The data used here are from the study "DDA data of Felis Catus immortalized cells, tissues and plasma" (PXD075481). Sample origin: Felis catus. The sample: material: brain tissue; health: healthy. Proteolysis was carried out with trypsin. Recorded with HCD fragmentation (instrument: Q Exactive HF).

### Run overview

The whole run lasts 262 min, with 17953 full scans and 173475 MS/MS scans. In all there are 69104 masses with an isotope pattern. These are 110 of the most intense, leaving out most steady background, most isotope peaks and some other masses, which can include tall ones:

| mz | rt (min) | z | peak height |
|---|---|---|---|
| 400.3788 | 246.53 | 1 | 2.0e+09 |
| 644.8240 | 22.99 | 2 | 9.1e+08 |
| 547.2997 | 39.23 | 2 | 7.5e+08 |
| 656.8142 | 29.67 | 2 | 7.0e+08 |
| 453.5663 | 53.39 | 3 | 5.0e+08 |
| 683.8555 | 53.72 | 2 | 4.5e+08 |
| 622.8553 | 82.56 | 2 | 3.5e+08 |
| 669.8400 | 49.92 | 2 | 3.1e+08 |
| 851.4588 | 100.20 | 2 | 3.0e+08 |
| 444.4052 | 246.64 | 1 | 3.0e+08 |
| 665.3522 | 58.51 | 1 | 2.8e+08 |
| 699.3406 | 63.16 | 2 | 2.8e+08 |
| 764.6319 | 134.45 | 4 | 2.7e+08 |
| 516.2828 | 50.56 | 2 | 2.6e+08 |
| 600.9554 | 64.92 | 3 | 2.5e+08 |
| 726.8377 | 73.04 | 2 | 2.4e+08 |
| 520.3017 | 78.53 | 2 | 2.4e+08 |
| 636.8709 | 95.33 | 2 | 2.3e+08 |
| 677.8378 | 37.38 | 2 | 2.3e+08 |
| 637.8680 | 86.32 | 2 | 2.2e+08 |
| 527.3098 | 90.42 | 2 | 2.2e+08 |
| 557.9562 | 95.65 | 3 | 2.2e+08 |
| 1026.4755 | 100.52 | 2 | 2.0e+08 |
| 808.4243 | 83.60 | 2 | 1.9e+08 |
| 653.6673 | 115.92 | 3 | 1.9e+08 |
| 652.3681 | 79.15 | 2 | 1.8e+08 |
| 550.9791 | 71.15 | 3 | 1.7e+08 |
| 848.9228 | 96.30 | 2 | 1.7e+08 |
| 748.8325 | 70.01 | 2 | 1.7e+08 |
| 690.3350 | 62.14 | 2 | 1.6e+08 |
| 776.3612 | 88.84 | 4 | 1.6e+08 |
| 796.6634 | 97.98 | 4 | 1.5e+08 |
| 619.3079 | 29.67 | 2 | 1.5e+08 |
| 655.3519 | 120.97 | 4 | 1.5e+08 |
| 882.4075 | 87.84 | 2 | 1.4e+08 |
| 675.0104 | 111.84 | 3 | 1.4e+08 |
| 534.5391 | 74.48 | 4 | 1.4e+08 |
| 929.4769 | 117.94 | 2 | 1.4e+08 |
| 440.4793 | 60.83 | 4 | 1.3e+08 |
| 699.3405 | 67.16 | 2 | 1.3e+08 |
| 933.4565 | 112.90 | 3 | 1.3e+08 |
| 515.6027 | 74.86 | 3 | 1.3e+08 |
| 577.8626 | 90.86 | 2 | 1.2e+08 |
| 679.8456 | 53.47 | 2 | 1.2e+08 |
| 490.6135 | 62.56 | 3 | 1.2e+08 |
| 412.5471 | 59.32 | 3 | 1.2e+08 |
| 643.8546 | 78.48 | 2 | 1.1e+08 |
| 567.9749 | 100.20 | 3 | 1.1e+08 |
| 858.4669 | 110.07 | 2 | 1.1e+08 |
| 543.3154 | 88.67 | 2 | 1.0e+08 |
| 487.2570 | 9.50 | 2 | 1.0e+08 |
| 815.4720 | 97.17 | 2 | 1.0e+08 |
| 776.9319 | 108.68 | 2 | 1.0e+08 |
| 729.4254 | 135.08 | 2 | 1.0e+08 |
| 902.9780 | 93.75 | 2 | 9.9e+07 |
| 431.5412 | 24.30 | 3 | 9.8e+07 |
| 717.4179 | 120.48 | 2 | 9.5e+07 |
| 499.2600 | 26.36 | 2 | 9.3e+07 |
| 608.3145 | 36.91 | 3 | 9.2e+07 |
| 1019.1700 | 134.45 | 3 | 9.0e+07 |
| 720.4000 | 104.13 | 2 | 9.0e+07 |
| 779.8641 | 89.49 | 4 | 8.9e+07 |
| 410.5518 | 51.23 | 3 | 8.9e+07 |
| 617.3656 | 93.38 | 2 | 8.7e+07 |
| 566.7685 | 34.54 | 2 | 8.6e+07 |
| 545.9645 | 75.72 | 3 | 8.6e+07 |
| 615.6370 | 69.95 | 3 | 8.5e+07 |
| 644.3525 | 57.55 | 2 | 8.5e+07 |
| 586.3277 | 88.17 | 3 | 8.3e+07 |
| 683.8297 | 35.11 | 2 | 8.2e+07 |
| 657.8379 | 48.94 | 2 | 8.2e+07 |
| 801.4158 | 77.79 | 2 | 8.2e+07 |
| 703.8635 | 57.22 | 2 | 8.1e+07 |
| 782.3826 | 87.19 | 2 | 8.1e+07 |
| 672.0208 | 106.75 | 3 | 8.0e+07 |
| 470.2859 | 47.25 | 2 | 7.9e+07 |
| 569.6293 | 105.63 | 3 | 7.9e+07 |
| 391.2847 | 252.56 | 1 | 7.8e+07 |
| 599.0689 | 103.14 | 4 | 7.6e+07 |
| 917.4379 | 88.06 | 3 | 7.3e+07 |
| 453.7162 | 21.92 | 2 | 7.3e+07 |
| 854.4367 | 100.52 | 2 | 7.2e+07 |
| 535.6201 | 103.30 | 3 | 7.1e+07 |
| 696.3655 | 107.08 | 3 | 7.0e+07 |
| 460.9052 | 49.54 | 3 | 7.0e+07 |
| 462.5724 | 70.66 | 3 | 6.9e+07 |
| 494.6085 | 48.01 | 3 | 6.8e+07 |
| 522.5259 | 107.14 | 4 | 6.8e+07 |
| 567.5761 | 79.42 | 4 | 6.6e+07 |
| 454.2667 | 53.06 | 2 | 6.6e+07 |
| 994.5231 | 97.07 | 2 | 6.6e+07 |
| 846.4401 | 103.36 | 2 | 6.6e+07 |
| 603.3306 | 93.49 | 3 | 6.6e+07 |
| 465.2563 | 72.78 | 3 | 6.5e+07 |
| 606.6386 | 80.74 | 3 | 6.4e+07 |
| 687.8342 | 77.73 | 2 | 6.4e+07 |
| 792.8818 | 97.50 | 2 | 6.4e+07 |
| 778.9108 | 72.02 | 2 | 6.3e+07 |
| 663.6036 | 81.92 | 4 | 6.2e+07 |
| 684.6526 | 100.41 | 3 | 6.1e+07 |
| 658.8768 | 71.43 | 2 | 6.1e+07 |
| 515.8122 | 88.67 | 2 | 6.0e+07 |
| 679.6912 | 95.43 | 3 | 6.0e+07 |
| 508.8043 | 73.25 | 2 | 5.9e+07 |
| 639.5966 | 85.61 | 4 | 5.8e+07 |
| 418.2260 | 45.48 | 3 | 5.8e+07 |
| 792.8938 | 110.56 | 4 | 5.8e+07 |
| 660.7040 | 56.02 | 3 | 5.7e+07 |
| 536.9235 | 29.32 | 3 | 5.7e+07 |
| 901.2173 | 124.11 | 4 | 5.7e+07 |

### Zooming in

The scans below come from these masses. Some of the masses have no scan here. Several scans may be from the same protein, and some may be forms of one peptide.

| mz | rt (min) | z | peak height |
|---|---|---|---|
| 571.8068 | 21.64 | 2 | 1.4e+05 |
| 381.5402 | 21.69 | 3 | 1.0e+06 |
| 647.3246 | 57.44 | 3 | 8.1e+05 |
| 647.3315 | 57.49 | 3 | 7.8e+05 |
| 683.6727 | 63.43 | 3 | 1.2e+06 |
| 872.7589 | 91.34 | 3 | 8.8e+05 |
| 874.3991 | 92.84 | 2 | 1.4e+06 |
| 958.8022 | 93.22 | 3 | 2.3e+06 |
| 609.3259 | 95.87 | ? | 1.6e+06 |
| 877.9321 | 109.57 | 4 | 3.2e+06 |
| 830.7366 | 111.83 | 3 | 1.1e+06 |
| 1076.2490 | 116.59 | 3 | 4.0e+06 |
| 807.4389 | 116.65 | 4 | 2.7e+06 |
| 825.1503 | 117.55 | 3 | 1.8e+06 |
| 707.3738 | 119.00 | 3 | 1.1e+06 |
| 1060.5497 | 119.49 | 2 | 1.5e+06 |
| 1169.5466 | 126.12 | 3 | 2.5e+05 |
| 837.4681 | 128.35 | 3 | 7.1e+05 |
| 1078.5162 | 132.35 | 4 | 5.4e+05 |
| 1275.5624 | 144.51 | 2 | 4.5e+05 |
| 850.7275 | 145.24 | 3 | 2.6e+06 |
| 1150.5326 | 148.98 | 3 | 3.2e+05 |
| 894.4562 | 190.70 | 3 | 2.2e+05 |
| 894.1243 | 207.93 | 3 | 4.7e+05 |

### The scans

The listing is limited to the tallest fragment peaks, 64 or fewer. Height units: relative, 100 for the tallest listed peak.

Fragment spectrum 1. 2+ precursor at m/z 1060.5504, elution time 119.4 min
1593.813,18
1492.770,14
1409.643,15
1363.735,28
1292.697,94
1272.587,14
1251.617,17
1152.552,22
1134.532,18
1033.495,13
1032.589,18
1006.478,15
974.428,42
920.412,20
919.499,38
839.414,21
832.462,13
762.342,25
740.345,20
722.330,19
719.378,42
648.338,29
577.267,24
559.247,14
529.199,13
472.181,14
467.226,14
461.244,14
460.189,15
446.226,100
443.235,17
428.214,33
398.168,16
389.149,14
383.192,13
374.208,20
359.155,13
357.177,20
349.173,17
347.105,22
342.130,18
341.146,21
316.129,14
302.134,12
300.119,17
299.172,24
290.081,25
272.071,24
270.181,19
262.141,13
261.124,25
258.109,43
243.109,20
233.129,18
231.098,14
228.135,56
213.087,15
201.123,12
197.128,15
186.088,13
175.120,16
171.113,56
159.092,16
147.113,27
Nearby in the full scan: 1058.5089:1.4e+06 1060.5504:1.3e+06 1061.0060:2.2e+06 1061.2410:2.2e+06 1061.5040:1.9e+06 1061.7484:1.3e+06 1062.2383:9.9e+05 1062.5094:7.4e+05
Possible peptides: {"VAVQETEAPYISIAC[+57.0215]DLIK": "very strong, 99%"}
Source protein: Reticulon (RTN4, A0ABI7VS56)
Labelled peaks: y1 147.11, b2 171.11, b3 270.18, int(AVQ) 299.17, int(TEA) 302.13, int(QET-18) 341.15, int(AC[+57.0215]D) 347.11, int(VQE) 357.18, int(QET) 359.16, int(PYI) 374.21, int(C[+57.0215]DL) 389.15, int(AVQE) 428.21, int(IAC[+57.0215]D) 460.19, int(PYIS) 461.24, y5 648.34, y6 719.38, b7-17 740.35, y7 832.46, y8 919.50, y9 1032.59, y11 1292.70, y12 1363.74, y13 1492.77, y14 1593.81

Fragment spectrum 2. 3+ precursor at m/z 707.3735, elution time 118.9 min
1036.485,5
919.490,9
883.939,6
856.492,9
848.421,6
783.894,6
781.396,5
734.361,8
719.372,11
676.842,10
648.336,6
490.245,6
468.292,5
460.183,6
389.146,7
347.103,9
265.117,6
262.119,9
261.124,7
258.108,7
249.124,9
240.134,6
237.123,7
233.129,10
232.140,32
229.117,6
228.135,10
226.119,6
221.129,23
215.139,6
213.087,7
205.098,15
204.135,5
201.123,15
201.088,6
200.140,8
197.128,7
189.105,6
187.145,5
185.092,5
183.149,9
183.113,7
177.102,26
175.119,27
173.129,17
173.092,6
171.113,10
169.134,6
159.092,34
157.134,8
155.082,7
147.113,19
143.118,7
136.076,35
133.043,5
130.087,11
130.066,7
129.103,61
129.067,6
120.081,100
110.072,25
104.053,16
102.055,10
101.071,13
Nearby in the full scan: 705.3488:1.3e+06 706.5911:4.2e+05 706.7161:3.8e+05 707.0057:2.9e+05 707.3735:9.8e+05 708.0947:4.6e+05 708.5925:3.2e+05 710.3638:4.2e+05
Same neutral mass as scan 1, at another charge and at about the same time. Shared peaks include scan 1's b2, y1, y5, y6 and y8.
Possible peptides: {"VAVQETEAPYISIAC[+57.0215]DLIK": "strong, 90%"}
Source protein: Reticulon (RTN4, A0ABI7VS56)
Labelled peaks: Q immonium 101.07, E immonium 102.06, y1-18 129.10, y1-17 130.09, C(cam) immonium 133.04, Y immonium 136.08, a2 143.12, y1 147.11, b2 171.11, y3^2+ 187.15, y5 648.34, y6 719.37, y8 919.49

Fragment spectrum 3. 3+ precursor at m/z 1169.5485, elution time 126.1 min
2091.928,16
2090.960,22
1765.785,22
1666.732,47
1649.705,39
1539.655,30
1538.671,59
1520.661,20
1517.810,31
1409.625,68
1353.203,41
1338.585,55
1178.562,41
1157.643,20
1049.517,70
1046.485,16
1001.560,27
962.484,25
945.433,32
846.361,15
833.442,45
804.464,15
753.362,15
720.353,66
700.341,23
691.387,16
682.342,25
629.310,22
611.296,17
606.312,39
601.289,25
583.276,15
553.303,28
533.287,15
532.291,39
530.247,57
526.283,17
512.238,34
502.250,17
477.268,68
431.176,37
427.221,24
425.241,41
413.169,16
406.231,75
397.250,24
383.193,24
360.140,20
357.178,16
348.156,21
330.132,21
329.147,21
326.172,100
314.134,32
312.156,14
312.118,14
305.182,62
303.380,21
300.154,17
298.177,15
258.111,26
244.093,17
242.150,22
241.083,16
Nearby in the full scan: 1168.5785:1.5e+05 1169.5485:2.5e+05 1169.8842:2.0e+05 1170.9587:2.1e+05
Possible peptides: {"VTEEAVANMAEGLTPDLVQEAC[+57.0215]ESELNEATGTK": "very strong, 99%"}
Source protein: Reticulon (RTN4, A0ABI7VS56)
Labelled peaks: int(AVA) 242.15, int(NE) 244.09, int(QE) 258.11, int(EAV) 300.15, y3 305.18, int(EEA-18) 312.12, b3-18 312.16, int(TPD) 314.13, int(PDL) 326.17, int(QEA) 329.15, int(EEA) 330.13, int(VQE) 357.18, int(TEE) 360.14, y4 406.23, int(PDLV) 425.24, int(LTPD) 427.22, int(TEEA) 431.18, y5 477.27, a5 502.25, b5-18 512.24, b5 530.25, int(PDLVQ) 553.30, y6 606.31, b6 629.31, b7-18 682.34, y7 720.35, y8 833.44, b9 945.43, y9 962.48, y10 1049.52, y11 1178.56, y12 1338.59, y13 1409.63, y14-18 1520.66, y14 1538.67, y15-17 1649.71, y15 1666.73, y16 1765.79, y19 2090.96

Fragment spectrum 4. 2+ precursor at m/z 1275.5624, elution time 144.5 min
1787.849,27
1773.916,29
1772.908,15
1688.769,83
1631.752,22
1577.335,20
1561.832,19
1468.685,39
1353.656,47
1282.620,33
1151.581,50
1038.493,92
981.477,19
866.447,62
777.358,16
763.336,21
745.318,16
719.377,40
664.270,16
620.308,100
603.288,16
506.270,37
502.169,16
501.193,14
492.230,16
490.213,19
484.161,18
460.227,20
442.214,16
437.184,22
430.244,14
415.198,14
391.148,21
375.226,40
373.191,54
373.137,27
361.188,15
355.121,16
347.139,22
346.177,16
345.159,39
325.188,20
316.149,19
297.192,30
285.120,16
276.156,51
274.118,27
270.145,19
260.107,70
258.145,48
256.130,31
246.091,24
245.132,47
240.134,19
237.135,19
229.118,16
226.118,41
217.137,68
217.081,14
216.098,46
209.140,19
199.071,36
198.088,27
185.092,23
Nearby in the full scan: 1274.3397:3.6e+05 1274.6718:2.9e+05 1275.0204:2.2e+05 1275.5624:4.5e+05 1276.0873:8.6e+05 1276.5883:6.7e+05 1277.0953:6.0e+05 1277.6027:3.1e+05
Possible peptides: {"IMQSSSEVGYDAMLGDFVNMVEK": "strong, 90%"}
Source protein: 60 kDa heat shock protein, mitochondrial (A0ABI7YC12)
Labelled peaks: int(QS-18) 198.09, int(SE-18) 199.07, int(QS) 216.10, int(SE) 217.08, a2 217.14, int(EV) 229.12, b2 245.13, int(NM) 246.09, y2-18 258.15, int(MQ) 260.11, y2 276.16, int(SEV) 316.15, int(VNM) 345.16, int(MQS) 347.14, int(FVN) 361.19, b3 373.19, y3 375.23, int(SSSE) 391.15, b4-18 442.21, b4 460.23, int(FVNM) 492.23, y4 506.27, y5-17 603.29, y5 620.31, y6 719.38, b7-18 745.32, b7 763.34, y7 866.45, y8 981.48, y9 1038.49, y10 1151.58, y11 1282.62, y12 1353.66, y13 1468.69, y14 1631.75, y15 1688.77, y16 1787.85

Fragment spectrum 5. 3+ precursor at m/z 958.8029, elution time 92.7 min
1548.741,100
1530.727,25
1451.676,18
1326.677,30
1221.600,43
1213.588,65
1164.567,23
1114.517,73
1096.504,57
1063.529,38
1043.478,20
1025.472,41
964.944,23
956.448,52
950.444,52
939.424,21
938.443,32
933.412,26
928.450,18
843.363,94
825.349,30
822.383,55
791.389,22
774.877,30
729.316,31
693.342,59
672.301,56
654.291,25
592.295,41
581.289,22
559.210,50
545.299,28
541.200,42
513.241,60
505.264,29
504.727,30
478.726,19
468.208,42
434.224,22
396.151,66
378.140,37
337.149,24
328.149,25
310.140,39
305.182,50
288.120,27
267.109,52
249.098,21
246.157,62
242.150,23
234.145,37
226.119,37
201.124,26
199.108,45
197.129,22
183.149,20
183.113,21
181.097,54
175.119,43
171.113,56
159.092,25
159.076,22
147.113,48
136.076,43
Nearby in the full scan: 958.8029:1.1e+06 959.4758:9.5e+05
Possible peptides: {"EHEYLGNLSAVLPTEGTLQETSAEASK": "very strong, 99%"}
Source protein: Reticulon (RTN4, A0ABI7VS56)
Labelled peaks: Y immonium 136.08, y1 147.11, int(SA) 159.08, int(LG) 171.11, int(PT-18) 181.10, int(LS-18) 183.11, int(PT) 199.11, int(LS) 201.12, y2 234.15, int(LQ) 242.15, b2-18 249.10, b2 267.11, int(TEG) 288.12, y3 305.18, int(PTE-18) 310.14, int(PTE) 328.15, b3-18 378.14, b3 396.15, y4 434.22, b8^2+ 478.73, y5 505.26, b9-18^2+ 513.24, b4-18 541.20, b4 559.21, y6 592.30, b5-18 654.29, b5 672.30, y7 693.34, b6 729.32, y15^2+ 774.88, y8 822.38, b7-18 825.35, b7 843.36, a8 928.45, y9-17 933.41, b8-18 938.44, b8-17 939.42, y9 950.44, b8 956.45, b9-18 1025.47, b9 1043.48, y10 1063.53, b10-18 1096.50, b10 1114.52, y11 1164.57, b11 1213.59, y12 1221.60, b12 1326.68, y14 1451.68, y15-18 1530.73, y15 1548.74

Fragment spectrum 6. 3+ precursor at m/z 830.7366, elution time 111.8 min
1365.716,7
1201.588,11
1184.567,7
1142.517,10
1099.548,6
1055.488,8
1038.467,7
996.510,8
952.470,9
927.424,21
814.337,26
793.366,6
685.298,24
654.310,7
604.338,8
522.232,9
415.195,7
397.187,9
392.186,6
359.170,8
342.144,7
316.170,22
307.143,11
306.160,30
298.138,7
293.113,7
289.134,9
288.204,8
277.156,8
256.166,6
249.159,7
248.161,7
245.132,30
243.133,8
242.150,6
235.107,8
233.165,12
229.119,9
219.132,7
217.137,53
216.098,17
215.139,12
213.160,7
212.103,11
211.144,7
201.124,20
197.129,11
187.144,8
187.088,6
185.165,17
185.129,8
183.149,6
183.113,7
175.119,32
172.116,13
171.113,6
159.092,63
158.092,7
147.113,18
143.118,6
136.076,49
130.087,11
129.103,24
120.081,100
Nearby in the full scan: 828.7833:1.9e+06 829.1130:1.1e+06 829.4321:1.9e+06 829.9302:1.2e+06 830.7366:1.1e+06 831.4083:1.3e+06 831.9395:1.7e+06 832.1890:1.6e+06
Possible peptides: {"NPFIDRDLTEFSQLEYSEMR": "very strong, 99%"}
Source protein: Reticulon (RTN4, A0ABI7VS56)
Labelled peaks: F immonium 120.08, Y immonium 136.08, y1-17 158.09, y1 175.12, int(LT-28) 187.14, int(LT-18) 197.13, int(ID-28) 201.12, b2 212.10, int(LT) 215.14, int(SQ) 216.10, int(ID) 229.12, int(FS) 235.11, int(QL) 242.15, int(LE) 243.13, y2-17 289.13, int(EY) 293.11, y2 306.16, b3-17 342.14, b3 359.17, y4 522.23, y5 685.30, y6 814.34, y7 927.42, y8-17 1038.47, y8 1055.49, y9 1142.52, b10-17 1184.57, b10 1201.59

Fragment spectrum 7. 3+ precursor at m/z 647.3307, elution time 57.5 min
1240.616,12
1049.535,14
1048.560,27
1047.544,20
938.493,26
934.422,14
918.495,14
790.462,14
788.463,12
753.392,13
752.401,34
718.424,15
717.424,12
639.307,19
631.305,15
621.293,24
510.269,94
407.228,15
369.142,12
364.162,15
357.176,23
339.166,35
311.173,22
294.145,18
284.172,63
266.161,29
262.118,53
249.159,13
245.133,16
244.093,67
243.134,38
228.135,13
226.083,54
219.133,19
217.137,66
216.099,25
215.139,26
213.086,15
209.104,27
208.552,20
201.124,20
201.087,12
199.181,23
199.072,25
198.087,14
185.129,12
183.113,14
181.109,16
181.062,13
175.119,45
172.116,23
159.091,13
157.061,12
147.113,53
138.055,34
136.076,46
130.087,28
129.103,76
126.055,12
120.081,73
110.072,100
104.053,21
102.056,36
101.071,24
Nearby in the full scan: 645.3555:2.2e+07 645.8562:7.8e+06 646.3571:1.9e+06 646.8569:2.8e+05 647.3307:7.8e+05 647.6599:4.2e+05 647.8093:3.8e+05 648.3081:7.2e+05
Possible peptides: {"ENLIETSSQSVIEPEHK": "very strong, 99%"}
Source protein: Reticulon (RTN4, A0ABI7VS56)
Labelled peaks: Q immonium 101.07, a1 102.06, H immonium 110.07, y1-18 129.10, y1-17 130.09, y1 147.11, int(IE-28) 215.14, a2 216.10, b2-18 226.08, int(NL) 228.14, int(IE) 243.13, b2 244.09, y2-18 266.16, y2 284.17, b3-18 339.17, b3 357.18, int(PEH) 364.16, y4 510.27, y5-18 621.29, y5 639.31, y6 752.40, y8 938.49, y9-17 1049.54, y11 1240.62

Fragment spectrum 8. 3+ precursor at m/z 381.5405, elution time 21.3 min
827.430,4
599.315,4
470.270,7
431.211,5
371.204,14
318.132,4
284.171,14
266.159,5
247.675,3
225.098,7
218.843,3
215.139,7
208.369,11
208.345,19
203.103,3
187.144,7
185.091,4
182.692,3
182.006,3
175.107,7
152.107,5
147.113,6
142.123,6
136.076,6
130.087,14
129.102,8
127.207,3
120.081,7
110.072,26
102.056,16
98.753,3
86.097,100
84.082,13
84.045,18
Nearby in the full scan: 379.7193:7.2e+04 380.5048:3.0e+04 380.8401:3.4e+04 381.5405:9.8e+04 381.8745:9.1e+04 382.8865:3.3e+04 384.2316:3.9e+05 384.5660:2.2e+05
Possible peptides: {"LTTDLEVSHK": "very strong, 99%"}
Source protein: Reticulon (RTN4, A0ABI7VS56)
Labelled peaks: E-18 immonium 84.05, K-17 immonium 84.08, L/I immonium 86.10, E immonium 102.06, H immonium 110.07, y1-18 129.10, y1-17 130.09, y1 147.11, int(TT-28) 175.11, int(TT-18) 185.09, a2 187.14, int(TT) 203.10, b2 215.14, int(SH) 225.10, y2-18 266.16, y2 284.17, int(TTD) 318.13, y3 371.20, b4 431.21, y4 470.27, y5 599.32, y7 827.43

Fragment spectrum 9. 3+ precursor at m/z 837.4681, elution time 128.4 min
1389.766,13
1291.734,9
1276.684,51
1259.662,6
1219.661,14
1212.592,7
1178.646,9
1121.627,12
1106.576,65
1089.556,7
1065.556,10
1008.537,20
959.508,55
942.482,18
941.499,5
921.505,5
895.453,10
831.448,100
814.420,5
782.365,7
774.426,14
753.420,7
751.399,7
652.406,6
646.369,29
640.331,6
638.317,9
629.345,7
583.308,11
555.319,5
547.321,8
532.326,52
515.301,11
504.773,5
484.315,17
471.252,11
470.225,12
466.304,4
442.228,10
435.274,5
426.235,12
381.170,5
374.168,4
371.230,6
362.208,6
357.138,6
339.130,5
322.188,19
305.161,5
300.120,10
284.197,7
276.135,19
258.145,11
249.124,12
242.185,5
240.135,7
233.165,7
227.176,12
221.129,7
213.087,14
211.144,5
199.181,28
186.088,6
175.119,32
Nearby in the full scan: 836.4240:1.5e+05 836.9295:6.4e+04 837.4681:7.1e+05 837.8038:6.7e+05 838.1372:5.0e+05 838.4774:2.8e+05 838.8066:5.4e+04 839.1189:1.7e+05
Possible peptides: {"IIKEPAPDSGLLGLFQGQNPLFR": "very strong, 99%"}
Source protein: Isochorismatase domain containing 2 (A0ABI7ZZG6)
Labelled peaks: y1 175.12, int(QG) 186.09, a2 199.18, int(PL) 211.14, int(PD) 213.09, b2 227.18, int(KE-18) 240.14, int(IK) 242.19, int(KE) 258.15, int(FQ) 276.14, int(GLL) 284.20, int(PDS) 300.12, y2-17 305.16, y2 322.19, int(PDSG) 357.14, int(IKE) 371.23, int(KEPA) 426.24, y3 435.27, b4-18 466.30, int(PDSGL) 470.23, b4 484.32, b10^2+ 504.77, y4-17 515.30, y4 532.33, int(PDSGLL) 583.31, y5-17 629.35, y5 646.37, b6 652.41, y6 774.43, y7-17 814.42, y7 831.45, y8-17 942.48, y8 959.51, b10 1008.54, y9-17 1089.56, y9 1106.58, b11 1121.63, y10 1219.66, y11-17 1259.66, y11 1276.68, b13 1291.73, y12 1389.77

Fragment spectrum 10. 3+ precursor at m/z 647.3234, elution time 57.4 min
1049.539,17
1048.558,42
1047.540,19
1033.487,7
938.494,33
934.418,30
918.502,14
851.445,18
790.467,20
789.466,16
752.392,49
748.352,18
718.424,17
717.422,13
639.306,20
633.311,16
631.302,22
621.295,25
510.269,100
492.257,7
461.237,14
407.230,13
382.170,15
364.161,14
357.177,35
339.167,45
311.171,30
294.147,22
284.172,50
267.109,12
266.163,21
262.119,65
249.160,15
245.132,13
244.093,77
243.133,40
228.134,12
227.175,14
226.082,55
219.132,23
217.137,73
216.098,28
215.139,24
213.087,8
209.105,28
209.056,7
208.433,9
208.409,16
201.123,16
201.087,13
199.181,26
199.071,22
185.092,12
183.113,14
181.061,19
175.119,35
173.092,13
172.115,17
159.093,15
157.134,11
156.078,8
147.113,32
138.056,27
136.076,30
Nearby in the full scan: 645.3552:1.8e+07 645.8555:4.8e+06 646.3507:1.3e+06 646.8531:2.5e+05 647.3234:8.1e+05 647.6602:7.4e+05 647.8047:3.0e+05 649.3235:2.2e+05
Same precursor as scan 7 and at about the same time. The peaks in common include scan 7's b2, b3, y1, y2, y4, y5, y6 and y8.
Possible peptides: {"ENLIETSSQSVIEPEHK": "very strong, 99%"}
Source protein: Reticulon (RTN4, A0ABI7VS56)
Labelled peaks: y1 147.11, a2 216.10, b2-18 226.08, b2 244.09, y2-18 266.16, y2 284.17, b3-18 339.17, b3 357.18, int(PEH) 364.16, y8-17^2+ 461.24, y4-18 492.26, y4 510.27, y5-18 621.30, y5 639.31, y6 752.39, y8 938.49

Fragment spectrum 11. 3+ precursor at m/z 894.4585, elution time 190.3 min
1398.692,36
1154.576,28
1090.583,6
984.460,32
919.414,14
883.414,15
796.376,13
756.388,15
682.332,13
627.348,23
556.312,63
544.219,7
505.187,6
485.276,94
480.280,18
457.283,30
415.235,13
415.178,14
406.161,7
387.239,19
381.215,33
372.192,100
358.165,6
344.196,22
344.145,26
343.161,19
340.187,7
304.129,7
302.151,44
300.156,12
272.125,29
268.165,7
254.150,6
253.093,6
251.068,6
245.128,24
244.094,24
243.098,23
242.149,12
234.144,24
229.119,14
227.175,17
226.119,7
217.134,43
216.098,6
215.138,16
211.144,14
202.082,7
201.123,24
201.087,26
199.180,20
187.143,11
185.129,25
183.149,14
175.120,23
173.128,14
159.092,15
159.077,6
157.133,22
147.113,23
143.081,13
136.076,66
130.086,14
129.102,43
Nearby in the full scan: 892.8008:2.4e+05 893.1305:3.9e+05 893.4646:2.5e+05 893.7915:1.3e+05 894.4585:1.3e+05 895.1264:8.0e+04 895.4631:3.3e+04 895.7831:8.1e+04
Possible peptides: {"[-17.0265]-QFLLAAEAIDDIPFGITSNSDVFSK": "very strong, 99%"}
Source protein: Protein disulfide-isomerase (P4HB, A0ABI7YP54)
Labelled peaks: y1-18 129.10, y1-17 130.09, int(AA) 143.08, y1 147.11, int(LA-28) 157.13, int(IP-28) 183.15, int(LA) 185.13, int(IT-28) 187.14, int(LL-28) 199.18, int(AE) 201.09, int(ID-28) 201.12, int(SN) 202.08, int(IP) 211.14, int(IT) 215.14, int(PF-28) 217.13, int(LL) 227.18, int(ID) 229.12, y2 234.14, int(PF) 245.13, int(AAE) 272.13, int(AID) 300.16, int(PFG) 302.15, int(AAEA) 343.16, int(IDD) 344.15, a3 344.20, b3 372.19, y3 381.22, int(AIDD) 415.18, int(IPFG) 415.24, a4 457.28, y4 480.28, b4 485.28, b5 556.31, b6 627.35, y6 682.33, b7 756.39, y7 796.38, y8 883.41, y9 984.46, y11 1154.58, y13 1398.69

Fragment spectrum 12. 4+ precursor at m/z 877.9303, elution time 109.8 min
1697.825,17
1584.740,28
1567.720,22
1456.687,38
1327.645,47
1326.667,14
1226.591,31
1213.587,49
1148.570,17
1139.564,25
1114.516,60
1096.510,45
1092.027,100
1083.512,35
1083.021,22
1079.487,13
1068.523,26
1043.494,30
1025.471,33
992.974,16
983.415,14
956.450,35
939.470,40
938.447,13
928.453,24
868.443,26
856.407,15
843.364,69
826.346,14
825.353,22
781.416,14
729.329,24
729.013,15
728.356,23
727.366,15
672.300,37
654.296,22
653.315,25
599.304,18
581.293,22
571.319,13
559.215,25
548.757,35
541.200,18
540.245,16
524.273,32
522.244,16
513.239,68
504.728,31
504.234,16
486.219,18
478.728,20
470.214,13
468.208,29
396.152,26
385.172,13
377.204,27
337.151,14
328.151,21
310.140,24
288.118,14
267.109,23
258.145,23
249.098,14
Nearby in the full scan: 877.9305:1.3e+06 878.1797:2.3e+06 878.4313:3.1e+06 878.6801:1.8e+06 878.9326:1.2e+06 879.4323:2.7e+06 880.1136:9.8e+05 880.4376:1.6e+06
Compared with scan 5, this peptide measures about 634.31 Da heavier. Recurring here: that scan's b5, b6, b7, b8, b8^2+, b10, b11 and b12. Moved by the same mass: scan 5's y1 to 781.42 (y6 here), y2 to 868.44 (y7 here), y4 to 1068.52 (y9 here), y5 to 1139.56 (y10 here), y6 to 1226.59 (y11 here).
Possible peptides: {"EHEYLGNLSAVLPTEGTLQETSAEASKEFTEK": "very strong, 99%"}
Source protein: Reticulon (RTN4, A0ABI7VS56)
Labelled peaks: b2-18 249.10, y2-18 258.15, b2 267.11, int(TEG) 288.12, int(PTE-18) 310.14, int(PTE) 328.15, y3 377.20, int(PTEG) 385.17, b3 396.15, b8-17^2+ 470.21, b8^2+ 478.73, int(PTEGT) 486.22, b9-18^2+ 513.24, b9^2+ 522.24, y4 524.27, b4-18 541.20, b10-18^2+ 548.76, b4 559.22, int(PTEGTL) 599.30, y5 653.32, b5-18 654.30, b5 672.30, y20^3+ 728.36, b6 729.33, y6 781.42, b7-18 825.35, b7-17 826.35, b7 843.36, y7 868.44, y17^2+ 928.45, b8-18 938.45, b8 956.45, y18^2+ 992.97, b9-18 1025.47, y9 1068.52, b20-17^2+ 1083.02, y20-17^2+ 1083.51, y20^2+ 1092.03, b10-18 1096.51, b10 1114.52, y10 1139.56, y21^2+ 1148.57, b11 1213.59, y11 1226.59, b12 1326.67, y12 1327.65, y13 1456.69, y14-17 1567.72, y14 1584.74, y15 1697.83

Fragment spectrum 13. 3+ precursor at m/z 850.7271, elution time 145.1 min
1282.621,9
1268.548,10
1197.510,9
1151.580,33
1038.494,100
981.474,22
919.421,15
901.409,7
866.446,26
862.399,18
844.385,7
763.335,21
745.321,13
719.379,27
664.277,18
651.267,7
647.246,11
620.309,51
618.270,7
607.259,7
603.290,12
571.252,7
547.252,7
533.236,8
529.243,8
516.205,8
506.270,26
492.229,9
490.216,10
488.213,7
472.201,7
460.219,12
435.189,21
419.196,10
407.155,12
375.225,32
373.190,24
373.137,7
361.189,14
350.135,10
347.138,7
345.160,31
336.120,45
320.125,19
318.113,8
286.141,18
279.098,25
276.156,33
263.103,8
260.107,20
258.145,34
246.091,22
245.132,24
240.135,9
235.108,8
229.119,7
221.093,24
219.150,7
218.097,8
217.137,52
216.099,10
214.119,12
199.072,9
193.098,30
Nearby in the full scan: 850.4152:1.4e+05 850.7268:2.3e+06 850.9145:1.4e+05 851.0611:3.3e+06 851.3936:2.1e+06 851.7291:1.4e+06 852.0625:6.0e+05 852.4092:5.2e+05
The same neutral mass as scan 4, in a different charge state. The peaks in common include that scan's y4, y5, y6, y7, y8, y9, y10 and y11.
Possible peptides: {"IMQSSSEVGYDAMLGDFVNMVEK": "very strong, 99%"}
Source protein: 60 kDa heat shock protein, mitochondrial (A0ABI7YC12)
Labelled peaks: int(GY-28) 193.10, int(VN) 214.12, int(QS) 216.10, a2 217.14, int(NM-28) 218.10, int(GY) 221.09, int(EV) 229.12, int(DF-28) 235.11, b2 245.13, int(NM) 246.09, y2-18 258.15, int(MQ) 260.11, int(DF) 263.10, y2 276.16, int(YD) 279.10, int(EVG) 286.14, int(DAM) 318.11, int(GDF) 320.13, int(GYD) 336.12, int(VNM) 345.16, int(MQS) 347.14, int(YDA) 350.14, int(FVN) 361.19, b3 373.19, y3 375.23, int(GYDA) 407.16, int(GDFV) 419.20, int(VGYD) 435.19, b4 460.22, int(FVNM) 492.23, y4 506.27, b5-18 529.24, b5 547.25, y5 620.31, y6 719.38, b7-18 745.32, b7 763.34, b8-18 844.39, b8 862.40, y7 866.45, b9-18 901.41, b9 919.42, y8 981.47, y9 1038.49, y10 1151.58, b11 1197.51, b12 1268.55, y11 1282.62

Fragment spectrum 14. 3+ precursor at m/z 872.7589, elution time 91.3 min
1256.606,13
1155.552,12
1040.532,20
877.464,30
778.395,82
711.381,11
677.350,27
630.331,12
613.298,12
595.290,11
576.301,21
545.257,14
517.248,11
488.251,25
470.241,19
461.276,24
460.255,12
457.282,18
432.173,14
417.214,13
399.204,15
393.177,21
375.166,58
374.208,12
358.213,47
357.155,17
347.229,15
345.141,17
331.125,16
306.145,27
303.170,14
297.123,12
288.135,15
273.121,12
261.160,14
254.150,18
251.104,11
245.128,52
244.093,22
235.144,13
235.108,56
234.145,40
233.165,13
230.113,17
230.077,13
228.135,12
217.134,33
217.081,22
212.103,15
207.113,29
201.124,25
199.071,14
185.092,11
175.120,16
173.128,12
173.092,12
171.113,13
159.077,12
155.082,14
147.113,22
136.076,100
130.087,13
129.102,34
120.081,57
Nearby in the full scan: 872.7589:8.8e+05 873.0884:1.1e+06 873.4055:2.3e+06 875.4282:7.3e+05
Possible peptides: {"ASNPFLVATQDSETDYVTTDNLSK": "very strong, 99%"}
Source protein: Reticulon (RTN4, A0ABI7VS56)
Labelled peaks: F immonium 120.08, y1-18 129.10, y1-17 130.09, Y immonium 136.08, y1 147.11, int(AT-18) 155.08, b2 159.08, int(VA) 171.11, int(AT) 173.09, int(VT-28) 173.13, int(SE-18) 199.07, int(VT) 201.12, int(NP) 212.10, int(SE) 217.08, int(NL) 228.14, int(DN) 230.08, int(TQ) 230.11, int(FL-28) 233.17, y2 234.15, int(QD) 244.09, a3 245.13, int(FL) 261.16, b3 273.12, int(QDS) 331.13, int(TQD) 345.14, y3 347.23, int(PFL) 358.21, int(TQDS) 432.17, int(PFLV) 457.28, y4 461.28, b5 517.25, y5 576.30, b6-17 613.30, b6 630.33, y6 677.35, b7-18 711.38, y7 778.40, y8 877.46, y9 1040.53, y10 1155.55, y11 1256.61

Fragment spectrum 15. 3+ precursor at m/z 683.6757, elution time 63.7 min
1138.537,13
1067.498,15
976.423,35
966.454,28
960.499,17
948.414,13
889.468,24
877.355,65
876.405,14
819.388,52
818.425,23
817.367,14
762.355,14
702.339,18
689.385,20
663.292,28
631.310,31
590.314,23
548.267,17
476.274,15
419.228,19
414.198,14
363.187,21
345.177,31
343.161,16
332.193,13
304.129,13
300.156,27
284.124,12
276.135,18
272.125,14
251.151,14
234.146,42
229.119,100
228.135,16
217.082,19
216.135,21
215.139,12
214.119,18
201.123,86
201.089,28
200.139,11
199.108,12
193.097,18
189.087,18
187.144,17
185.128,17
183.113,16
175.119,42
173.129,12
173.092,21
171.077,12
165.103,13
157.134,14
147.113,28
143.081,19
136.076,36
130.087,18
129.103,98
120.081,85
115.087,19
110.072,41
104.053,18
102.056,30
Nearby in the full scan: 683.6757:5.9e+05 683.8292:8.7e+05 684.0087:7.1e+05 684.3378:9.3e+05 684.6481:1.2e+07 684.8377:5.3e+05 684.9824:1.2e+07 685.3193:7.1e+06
Possible peptides: {"DTSKQDSDVLAAEVNIESK": "very strong, 99%"}
Source protein: Reticulon (RTN4, A0ABI7VS56)
Labelled peaks: E immonium 102.06, y1-18 129.10, y1-17 130.09, y1 147.11, y3-18^2+ 173.09, a2 189.09, y2-18 216.14, b2 217.08, y2 234.15, b5-17^2+ 272.13, int(AEV) 300.16, int(EVN) 343.16, y3-18 345.18, y3 363.19, b4-18 414.20, y4 476.27, y5 590.31, y6 689.39, y7 818.43, b8 877.36, y8 889.47, y9 960.50, b9 976.42

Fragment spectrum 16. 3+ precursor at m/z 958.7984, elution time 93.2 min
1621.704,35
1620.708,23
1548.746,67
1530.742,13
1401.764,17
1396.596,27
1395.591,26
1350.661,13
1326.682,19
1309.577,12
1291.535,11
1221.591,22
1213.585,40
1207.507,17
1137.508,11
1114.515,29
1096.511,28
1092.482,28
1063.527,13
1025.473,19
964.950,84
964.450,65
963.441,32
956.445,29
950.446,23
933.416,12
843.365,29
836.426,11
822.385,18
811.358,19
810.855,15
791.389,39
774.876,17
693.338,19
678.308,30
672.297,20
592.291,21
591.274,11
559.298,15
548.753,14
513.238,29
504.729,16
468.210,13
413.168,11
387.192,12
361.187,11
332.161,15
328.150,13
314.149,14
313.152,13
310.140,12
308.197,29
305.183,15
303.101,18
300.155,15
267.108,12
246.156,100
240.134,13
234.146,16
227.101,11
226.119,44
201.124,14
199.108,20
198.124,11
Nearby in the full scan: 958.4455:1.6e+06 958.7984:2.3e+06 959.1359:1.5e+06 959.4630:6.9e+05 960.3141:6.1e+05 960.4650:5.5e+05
Same precursor as scan 5. Shared peaks include that scan's y6, y7, y8, y9, y10, y12, y15 and y15^2+.
Possible peptides: {"EHEYLGNLSAVLPTEGTLQETSAEASK": "very strong, 99%"}
Source protein: Reticulon (RTN4, A0ABI7VS56)
Labelled peaks: y2 234.15, b2 267.11, y3 305.18, int(PTE-18) 310.14, int(PTE) 328.15, b9-18^2+ 513.24, b10-18^2+ 548.75, y6 592.29, b5 672.30, y7 693.34, y15^2+ 774.88, y8 822.39, b7 843.37, y9-17 933.42, y9 950.45, b8 956.45, b9-18 1025.47, y10 1063.53, b10-18 1096.51, b10 1114.52, b11 1213.59, y12 1221.59, b12 1326.68, y13 1350.66, y15-18 1530.74, y15 1548.75

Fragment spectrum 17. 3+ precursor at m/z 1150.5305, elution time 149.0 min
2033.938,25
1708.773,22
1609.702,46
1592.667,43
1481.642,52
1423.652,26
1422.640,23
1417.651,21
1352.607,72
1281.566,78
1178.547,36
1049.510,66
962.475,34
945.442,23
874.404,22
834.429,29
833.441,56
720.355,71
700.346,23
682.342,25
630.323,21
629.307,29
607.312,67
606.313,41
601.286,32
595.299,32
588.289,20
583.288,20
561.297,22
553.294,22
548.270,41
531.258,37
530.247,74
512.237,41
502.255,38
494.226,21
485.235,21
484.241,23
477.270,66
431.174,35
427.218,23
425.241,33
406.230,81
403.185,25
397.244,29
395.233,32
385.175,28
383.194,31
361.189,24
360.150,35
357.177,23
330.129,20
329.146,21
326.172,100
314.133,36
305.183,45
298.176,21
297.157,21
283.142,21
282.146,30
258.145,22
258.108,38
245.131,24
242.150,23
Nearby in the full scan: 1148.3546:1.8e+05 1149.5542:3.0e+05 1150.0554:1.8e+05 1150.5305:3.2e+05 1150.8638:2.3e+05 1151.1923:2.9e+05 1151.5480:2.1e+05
Against scan 3, this peptide measures about 57.05 Da lighter. Recurring here: that scan's y4, y5, y6, y7, y8, y9, y10 and y11. Shifted by that mass: scan 3's y14 to 1481.64, y15 to 1609.70, y19 to 2033.94.
Possible peptides: {"VTEEAVANMAEGLTPDLVQEACESELNEATGTK": "very strong, 99%"}
Source protein: Reticulon (RTN4, A0ABI7VS56)
Labelled peaks: int(AVA) 242.15, int(QE) 258.11, y3 305.18, int(TPD) 314.13, int(PDL) 326.17, int(QEA) 329.15, int(EEA) 330.13, int(VQE) 357.18, y4 406.23, int(PDLV) 425.24, int(LTPD) 427.22, y5 477.27, a5 502.26, b5-18 512.24, b5 530.25, y6-18 588.29, y6 606.31, b6 629.31, b7-18 682.34, b7 700.35, y7 720.36, y8 833.44, b9 945.44, y9 962.48, y10 1049.51, y11 1178.55, y12 1281.57, y13 1352.61, y14 1481.64, y15-17 1592.67, y15 1609.70, y16 1708.77, y19 2033.94

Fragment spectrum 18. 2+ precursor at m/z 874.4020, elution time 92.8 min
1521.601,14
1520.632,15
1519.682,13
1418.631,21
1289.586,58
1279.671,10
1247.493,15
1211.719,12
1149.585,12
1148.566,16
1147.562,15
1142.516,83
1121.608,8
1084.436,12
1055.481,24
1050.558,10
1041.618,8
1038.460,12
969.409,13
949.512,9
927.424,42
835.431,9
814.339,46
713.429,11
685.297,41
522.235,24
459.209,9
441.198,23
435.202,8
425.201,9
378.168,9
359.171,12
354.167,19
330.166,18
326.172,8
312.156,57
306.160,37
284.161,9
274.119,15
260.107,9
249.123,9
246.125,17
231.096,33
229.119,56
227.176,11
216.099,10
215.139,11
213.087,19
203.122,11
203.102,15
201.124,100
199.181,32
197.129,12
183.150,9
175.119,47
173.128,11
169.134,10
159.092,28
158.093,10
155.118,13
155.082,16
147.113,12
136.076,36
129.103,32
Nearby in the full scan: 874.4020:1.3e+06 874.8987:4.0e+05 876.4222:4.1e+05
Relative to scan 6, the neutral mass is about 742.40 Da lighter. The peaks in common include scan 6's y1, y2, y4, y5, y6, y7, y8 and y9.
Possible peptides: {"DLTEFSQLEYSEMR": "very strong, 99%"}
Source protein: Reticulon (RTN4, A0ABI7VS56)
Labelled peaks: Y immonium 136.08, y1-17 158.09, y1 175.12, int(LT-18) 197.13, a2 201.12, int(TE-28) 203.10, int(TE-18) 213.09, int(LT) 215.14, int(SQ) 216.10, b2 229.12, int(TE) 231.10, y2 306.16, b3-18 312.16, b3 330.17, int(TEF) 378.17, y3 435.20, b4-18 441.20, b4 459.21, y4 522.24, y5 685.30, y6 814.34, y7 927.42, y8-17 1038.46, y8 1055.48, y9 1142.52, y10 1289.59, y11 1418.63, y12 1519.68

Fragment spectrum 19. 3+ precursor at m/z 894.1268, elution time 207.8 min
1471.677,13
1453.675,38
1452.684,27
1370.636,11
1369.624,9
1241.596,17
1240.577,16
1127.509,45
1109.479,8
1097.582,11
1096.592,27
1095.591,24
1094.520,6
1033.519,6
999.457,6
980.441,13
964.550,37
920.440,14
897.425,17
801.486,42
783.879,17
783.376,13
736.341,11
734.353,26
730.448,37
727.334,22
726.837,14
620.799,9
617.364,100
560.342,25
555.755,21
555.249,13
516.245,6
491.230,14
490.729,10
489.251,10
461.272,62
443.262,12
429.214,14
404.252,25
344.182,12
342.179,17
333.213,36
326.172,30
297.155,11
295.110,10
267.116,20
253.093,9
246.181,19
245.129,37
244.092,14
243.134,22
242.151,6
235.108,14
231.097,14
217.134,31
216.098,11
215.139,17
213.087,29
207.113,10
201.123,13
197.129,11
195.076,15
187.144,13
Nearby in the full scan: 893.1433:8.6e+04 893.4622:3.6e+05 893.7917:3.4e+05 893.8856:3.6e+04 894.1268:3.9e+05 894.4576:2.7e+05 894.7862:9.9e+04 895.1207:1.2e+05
Possible peptides: {"M[+15.9949]RTDVVDFLM[+15.9949]ETFIMFKNLIGK": "weak, 60%"}
Source protein: Dedicator of cytokinesis 1 (DOCK1, A0ABI7X6X3), if the peptide is right
Labelled peaks: b8^2+ 490.73, b10^2+ 620.80, b12-18^2+ 726.84, b12-17^2+ 727.33, b8 980.44, b10 1240.58, b11 1369.62, b11 13C 1370.64, b12-18 1452.68
Apparently also in the isolation window: FPPFSSAYTELETIMYALGVGASVK, 3+, precursor 893.47. Ions: b2 245.13, y2 246.18, y3 333.21, y4 404.25, y5 461.27, b4 489.25, y6 560.34, y7 617.36, y8 730.45, b7 734.35, y9 801.49, b8 897.43, y10 964.55, y11 1095.59, b10 1127.51

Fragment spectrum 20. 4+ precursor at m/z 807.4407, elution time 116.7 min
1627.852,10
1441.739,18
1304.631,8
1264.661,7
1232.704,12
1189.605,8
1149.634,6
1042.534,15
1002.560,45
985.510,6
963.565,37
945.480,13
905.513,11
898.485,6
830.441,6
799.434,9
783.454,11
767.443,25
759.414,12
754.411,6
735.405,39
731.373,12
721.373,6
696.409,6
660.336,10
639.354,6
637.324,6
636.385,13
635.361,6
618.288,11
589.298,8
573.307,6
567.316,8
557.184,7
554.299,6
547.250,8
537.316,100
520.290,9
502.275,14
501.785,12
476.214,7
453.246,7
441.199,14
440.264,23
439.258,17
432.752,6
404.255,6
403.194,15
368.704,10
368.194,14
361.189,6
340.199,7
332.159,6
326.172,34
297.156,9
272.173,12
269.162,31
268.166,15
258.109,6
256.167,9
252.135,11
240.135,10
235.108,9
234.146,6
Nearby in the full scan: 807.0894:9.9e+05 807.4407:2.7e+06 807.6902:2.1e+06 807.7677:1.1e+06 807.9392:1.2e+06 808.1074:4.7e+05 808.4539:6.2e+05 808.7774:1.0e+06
Possible peptides: {"KPAAGLSAAPVPTAPAAGAPLLDFGSDFVPPAPR": "very strong, 99%"}
Source protein: Reticulon (RTN4, A0ABI7VS56)
Labelled peaks: int(PAA) 240.14, int(APV) 268.17, y5^2+ 269.16, y2 272.17, int(PAAG) 297.16, int(PAAGA) 368.19, b10^2+ 432.75, int(PLLD) 439.26, y4 440.26, y5-17 520.29, y5 537.32, y6 636.39, b8 696.41, b9 767.44, y7 783.45, y8 898.49, b21^2+ 905.51, b11 963.57, y9 985.51, y10 1042.53, y11 1189.61, b14 1232.70, y12 1304.63, y15 1627.85

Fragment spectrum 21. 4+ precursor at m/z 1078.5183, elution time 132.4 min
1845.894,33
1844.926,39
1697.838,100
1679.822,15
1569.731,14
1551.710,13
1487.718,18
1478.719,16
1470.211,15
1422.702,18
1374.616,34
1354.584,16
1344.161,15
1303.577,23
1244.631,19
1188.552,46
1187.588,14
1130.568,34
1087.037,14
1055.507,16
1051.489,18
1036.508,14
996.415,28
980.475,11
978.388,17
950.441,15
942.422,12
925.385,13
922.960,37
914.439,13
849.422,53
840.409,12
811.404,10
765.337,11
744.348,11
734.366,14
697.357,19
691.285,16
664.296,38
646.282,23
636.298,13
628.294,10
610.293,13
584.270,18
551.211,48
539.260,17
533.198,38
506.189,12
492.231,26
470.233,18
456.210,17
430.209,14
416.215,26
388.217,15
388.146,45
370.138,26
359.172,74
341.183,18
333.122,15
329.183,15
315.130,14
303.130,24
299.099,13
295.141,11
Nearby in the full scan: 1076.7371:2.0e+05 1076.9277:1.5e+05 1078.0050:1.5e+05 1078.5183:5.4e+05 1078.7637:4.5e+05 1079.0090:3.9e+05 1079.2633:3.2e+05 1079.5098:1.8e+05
Possible peptides: {"DGSGAYITC[+57.0215]APFNPTAAENLSTNIFPLLADHTSENKTDEK with an M+1 precursor": "strong, 90%"}
Source protein: Reticulon (RTN4, A0ABI7VS56)
Labelled peaks: b4-18 299.10, int(STN) 303.13, int(AEN) 315.13, int(TNI) 329.18, int(TC[+57.0215]A) 333.12, int(PTAA) 341.18, y6-17^2+ 359.17, b5-18 370.14, b5 388.15, int(NLST) 416.22, int(APFN) 430.21, y4 492.23, b6-18 533.20, b6 551.21, int(PTAAEN) 584.27, a7 636.30, b7-18 646.28, b7 664.30, y6 734.37, y13^2+ 744.35, b8 765.34, y15-18^2+ 840.41, y15^2+ 849.42, y16-17^2+ 914.44, y16^2+ 922.96, b9 925.39, y8 950.44, b10-18 978.39, b10 996.42, y18^2+ 1036.51, y9 1051.49, y19^2+ 1087.04, y20^2+ 1130.57, y10 1188.55, y11 1303.58, y24^2+ 1344.16, b13 1354.58, y12 1374.62, y27-17^2+ 1470.21, y27^2+ 1478.72, y13 1487.72, y15-18 1679.82, y15 1697.84, y16 1844.93

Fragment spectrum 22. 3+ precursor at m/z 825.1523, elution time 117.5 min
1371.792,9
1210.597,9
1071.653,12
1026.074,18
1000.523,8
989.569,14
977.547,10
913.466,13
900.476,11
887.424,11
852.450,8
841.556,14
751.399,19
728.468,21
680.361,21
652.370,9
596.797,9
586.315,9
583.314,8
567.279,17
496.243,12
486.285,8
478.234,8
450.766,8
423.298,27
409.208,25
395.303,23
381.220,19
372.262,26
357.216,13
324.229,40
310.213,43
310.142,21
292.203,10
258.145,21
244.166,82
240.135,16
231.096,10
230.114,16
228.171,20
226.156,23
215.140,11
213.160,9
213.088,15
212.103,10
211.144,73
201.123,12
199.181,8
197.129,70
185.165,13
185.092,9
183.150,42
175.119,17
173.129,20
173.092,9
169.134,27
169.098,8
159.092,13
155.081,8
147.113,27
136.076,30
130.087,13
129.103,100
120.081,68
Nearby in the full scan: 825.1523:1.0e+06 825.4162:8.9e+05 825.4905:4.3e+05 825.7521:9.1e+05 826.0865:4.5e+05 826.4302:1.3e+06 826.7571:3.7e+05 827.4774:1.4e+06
Possible peptides: {"VPLLPPDVSALATQTEIGSIVKPK": "very strong, 99%"}
Source protein: Reticulon (RTN4, A0ABI7VS56)
Labelled peaks: y1-18 129.10, y1-17 130.09, y1 147.11, a2 169.13, b2 197.13, y2-18 226.16, int(VSA-18) 240.14, y2 244.17, int(VSA) 258.15, b3-18 292.20, int(PPD) 310.14, b3 310.21, int(PLL) 324.23, int(ALAT) 357.22, y3 372.26, a4 395.30, int(PPDV) 409.21, b4 423.30, int(PPDVS) 496.24, int(PPDVSA) 567.28, int(PDVSAL) 583.31, y7 728.47, y8 841.56, y19^2+ 977.55, b10 989.57, y20^2+ 1026.07, y10 1071.65, y13 1371.79

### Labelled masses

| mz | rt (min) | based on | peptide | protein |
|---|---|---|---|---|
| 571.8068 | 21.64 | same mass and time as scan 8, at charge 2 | LTTDLEVSHK | RTN4 |
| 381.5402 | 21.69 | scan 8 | LTTDLEVSHK | RTN4 |
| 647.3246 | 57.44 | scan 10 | ENLIETSSQSVIEPEHK | RTN4 |
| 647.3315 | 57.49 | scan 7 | ENLIETSSQSVIEPEHK | RTN4 |
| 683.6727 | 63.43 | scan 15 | DTSKQDSDVLAAEVNIESK | RTN4 |
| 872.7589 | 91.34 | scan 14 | ASNPFLVATQDSETDYVTTDNLSK | RTN4 |
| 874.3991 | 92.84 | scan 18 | DLTEFSQLEYSEMR | RTN4 |
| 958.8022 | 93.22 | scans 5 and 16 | EHEYLGNLSAVLPTEGTLQETSAEASK | RTN4 |
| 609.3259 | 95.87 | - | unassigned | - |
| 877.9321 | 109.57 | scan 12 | EHEYLGNLSAVLPTEGTLQETSAEASKEFTEK | RTN4 |
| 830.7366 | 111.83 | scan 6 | NPFIDRDLTEFSQLEYSEMR | RTN4 |
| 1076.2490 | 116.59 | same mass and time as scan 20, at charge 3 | KPAAGLSAAPVPTAPAAGAPLLDFGSDFVPPAPR | RTN4 |
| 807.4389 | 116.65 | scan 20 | KPAAGLSAAPVPTAPAAGAPLLDFGSDFVPPAPR | RTN4 |
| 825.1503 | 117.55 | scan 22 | VPLLPPDVSALATQTEIGSIVKPK | RTN4 |
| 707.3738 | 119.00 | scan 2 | VAVQETEAPYISIAC[+57.0215]DLIK | RTN4 |
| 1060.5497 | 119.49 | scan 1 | VAVQETEAPYISIAC[+57.0215]DLIK | RTN4 |
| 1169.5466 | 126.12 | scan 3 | VTEEAVANMAEGLTPDLVQEAC[+57.0215]ESELNEATGTK | RTN4 |
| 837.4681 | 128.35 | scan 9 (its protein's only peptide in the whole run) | IIKEPAPDSGLLGLFQGQNPLFR | Isochorismatase domain containing 2 (A0ABI7ZZG6) (rests on one peptide) |
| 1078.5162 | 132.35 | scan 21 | DGSGAYITC[+57.0215]APFNPTAAENLSTNIFPLLADHTSENKTDEK with an M+1 precursor | RTN4 |
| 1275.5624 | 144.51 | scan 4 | IMQSSSEVGYDAMLGDFVNMVEK | 60 kDa heat shock protein, mitochondrial (A0ABI7YC12) |
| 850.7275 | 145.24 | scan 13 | IMQSSSEVGYDAMLGDFVNMVEK | 60 kDa heat shock protein, mitochondrial (A0ABI7YC12) |
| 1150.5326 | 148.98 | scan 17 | VTEEAVANMAEGLTPDLVQEACESELNEATGTK | RTN4 |
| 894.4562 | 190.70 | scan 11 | [-17.0265]-QFLLAAEAIDDIPFGITSNSDVFSK | P4HB |
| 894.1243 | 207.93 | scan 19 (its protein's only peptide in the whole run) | M[+15.9949]RTDVVDFLM[+15.9949]ETFIMFKNLIGK (uncertain) | DOCK1, if the peptide is right (rests on one peptide) |

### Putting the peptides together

- Scans 1, 2, 3, 5, 6, 7, 8, 10, 12, 14, 15, 16, 17, 18, 20, 21 and 22: 13 peptides of Reticulon (RTN4, A0ABI7VS56). These scans cover residues 59-92, 250-281, 284-303, 396-414, 455-494, 513-569, 685-703, 769-785, 886-895 and 946-969 of its 1190 residues.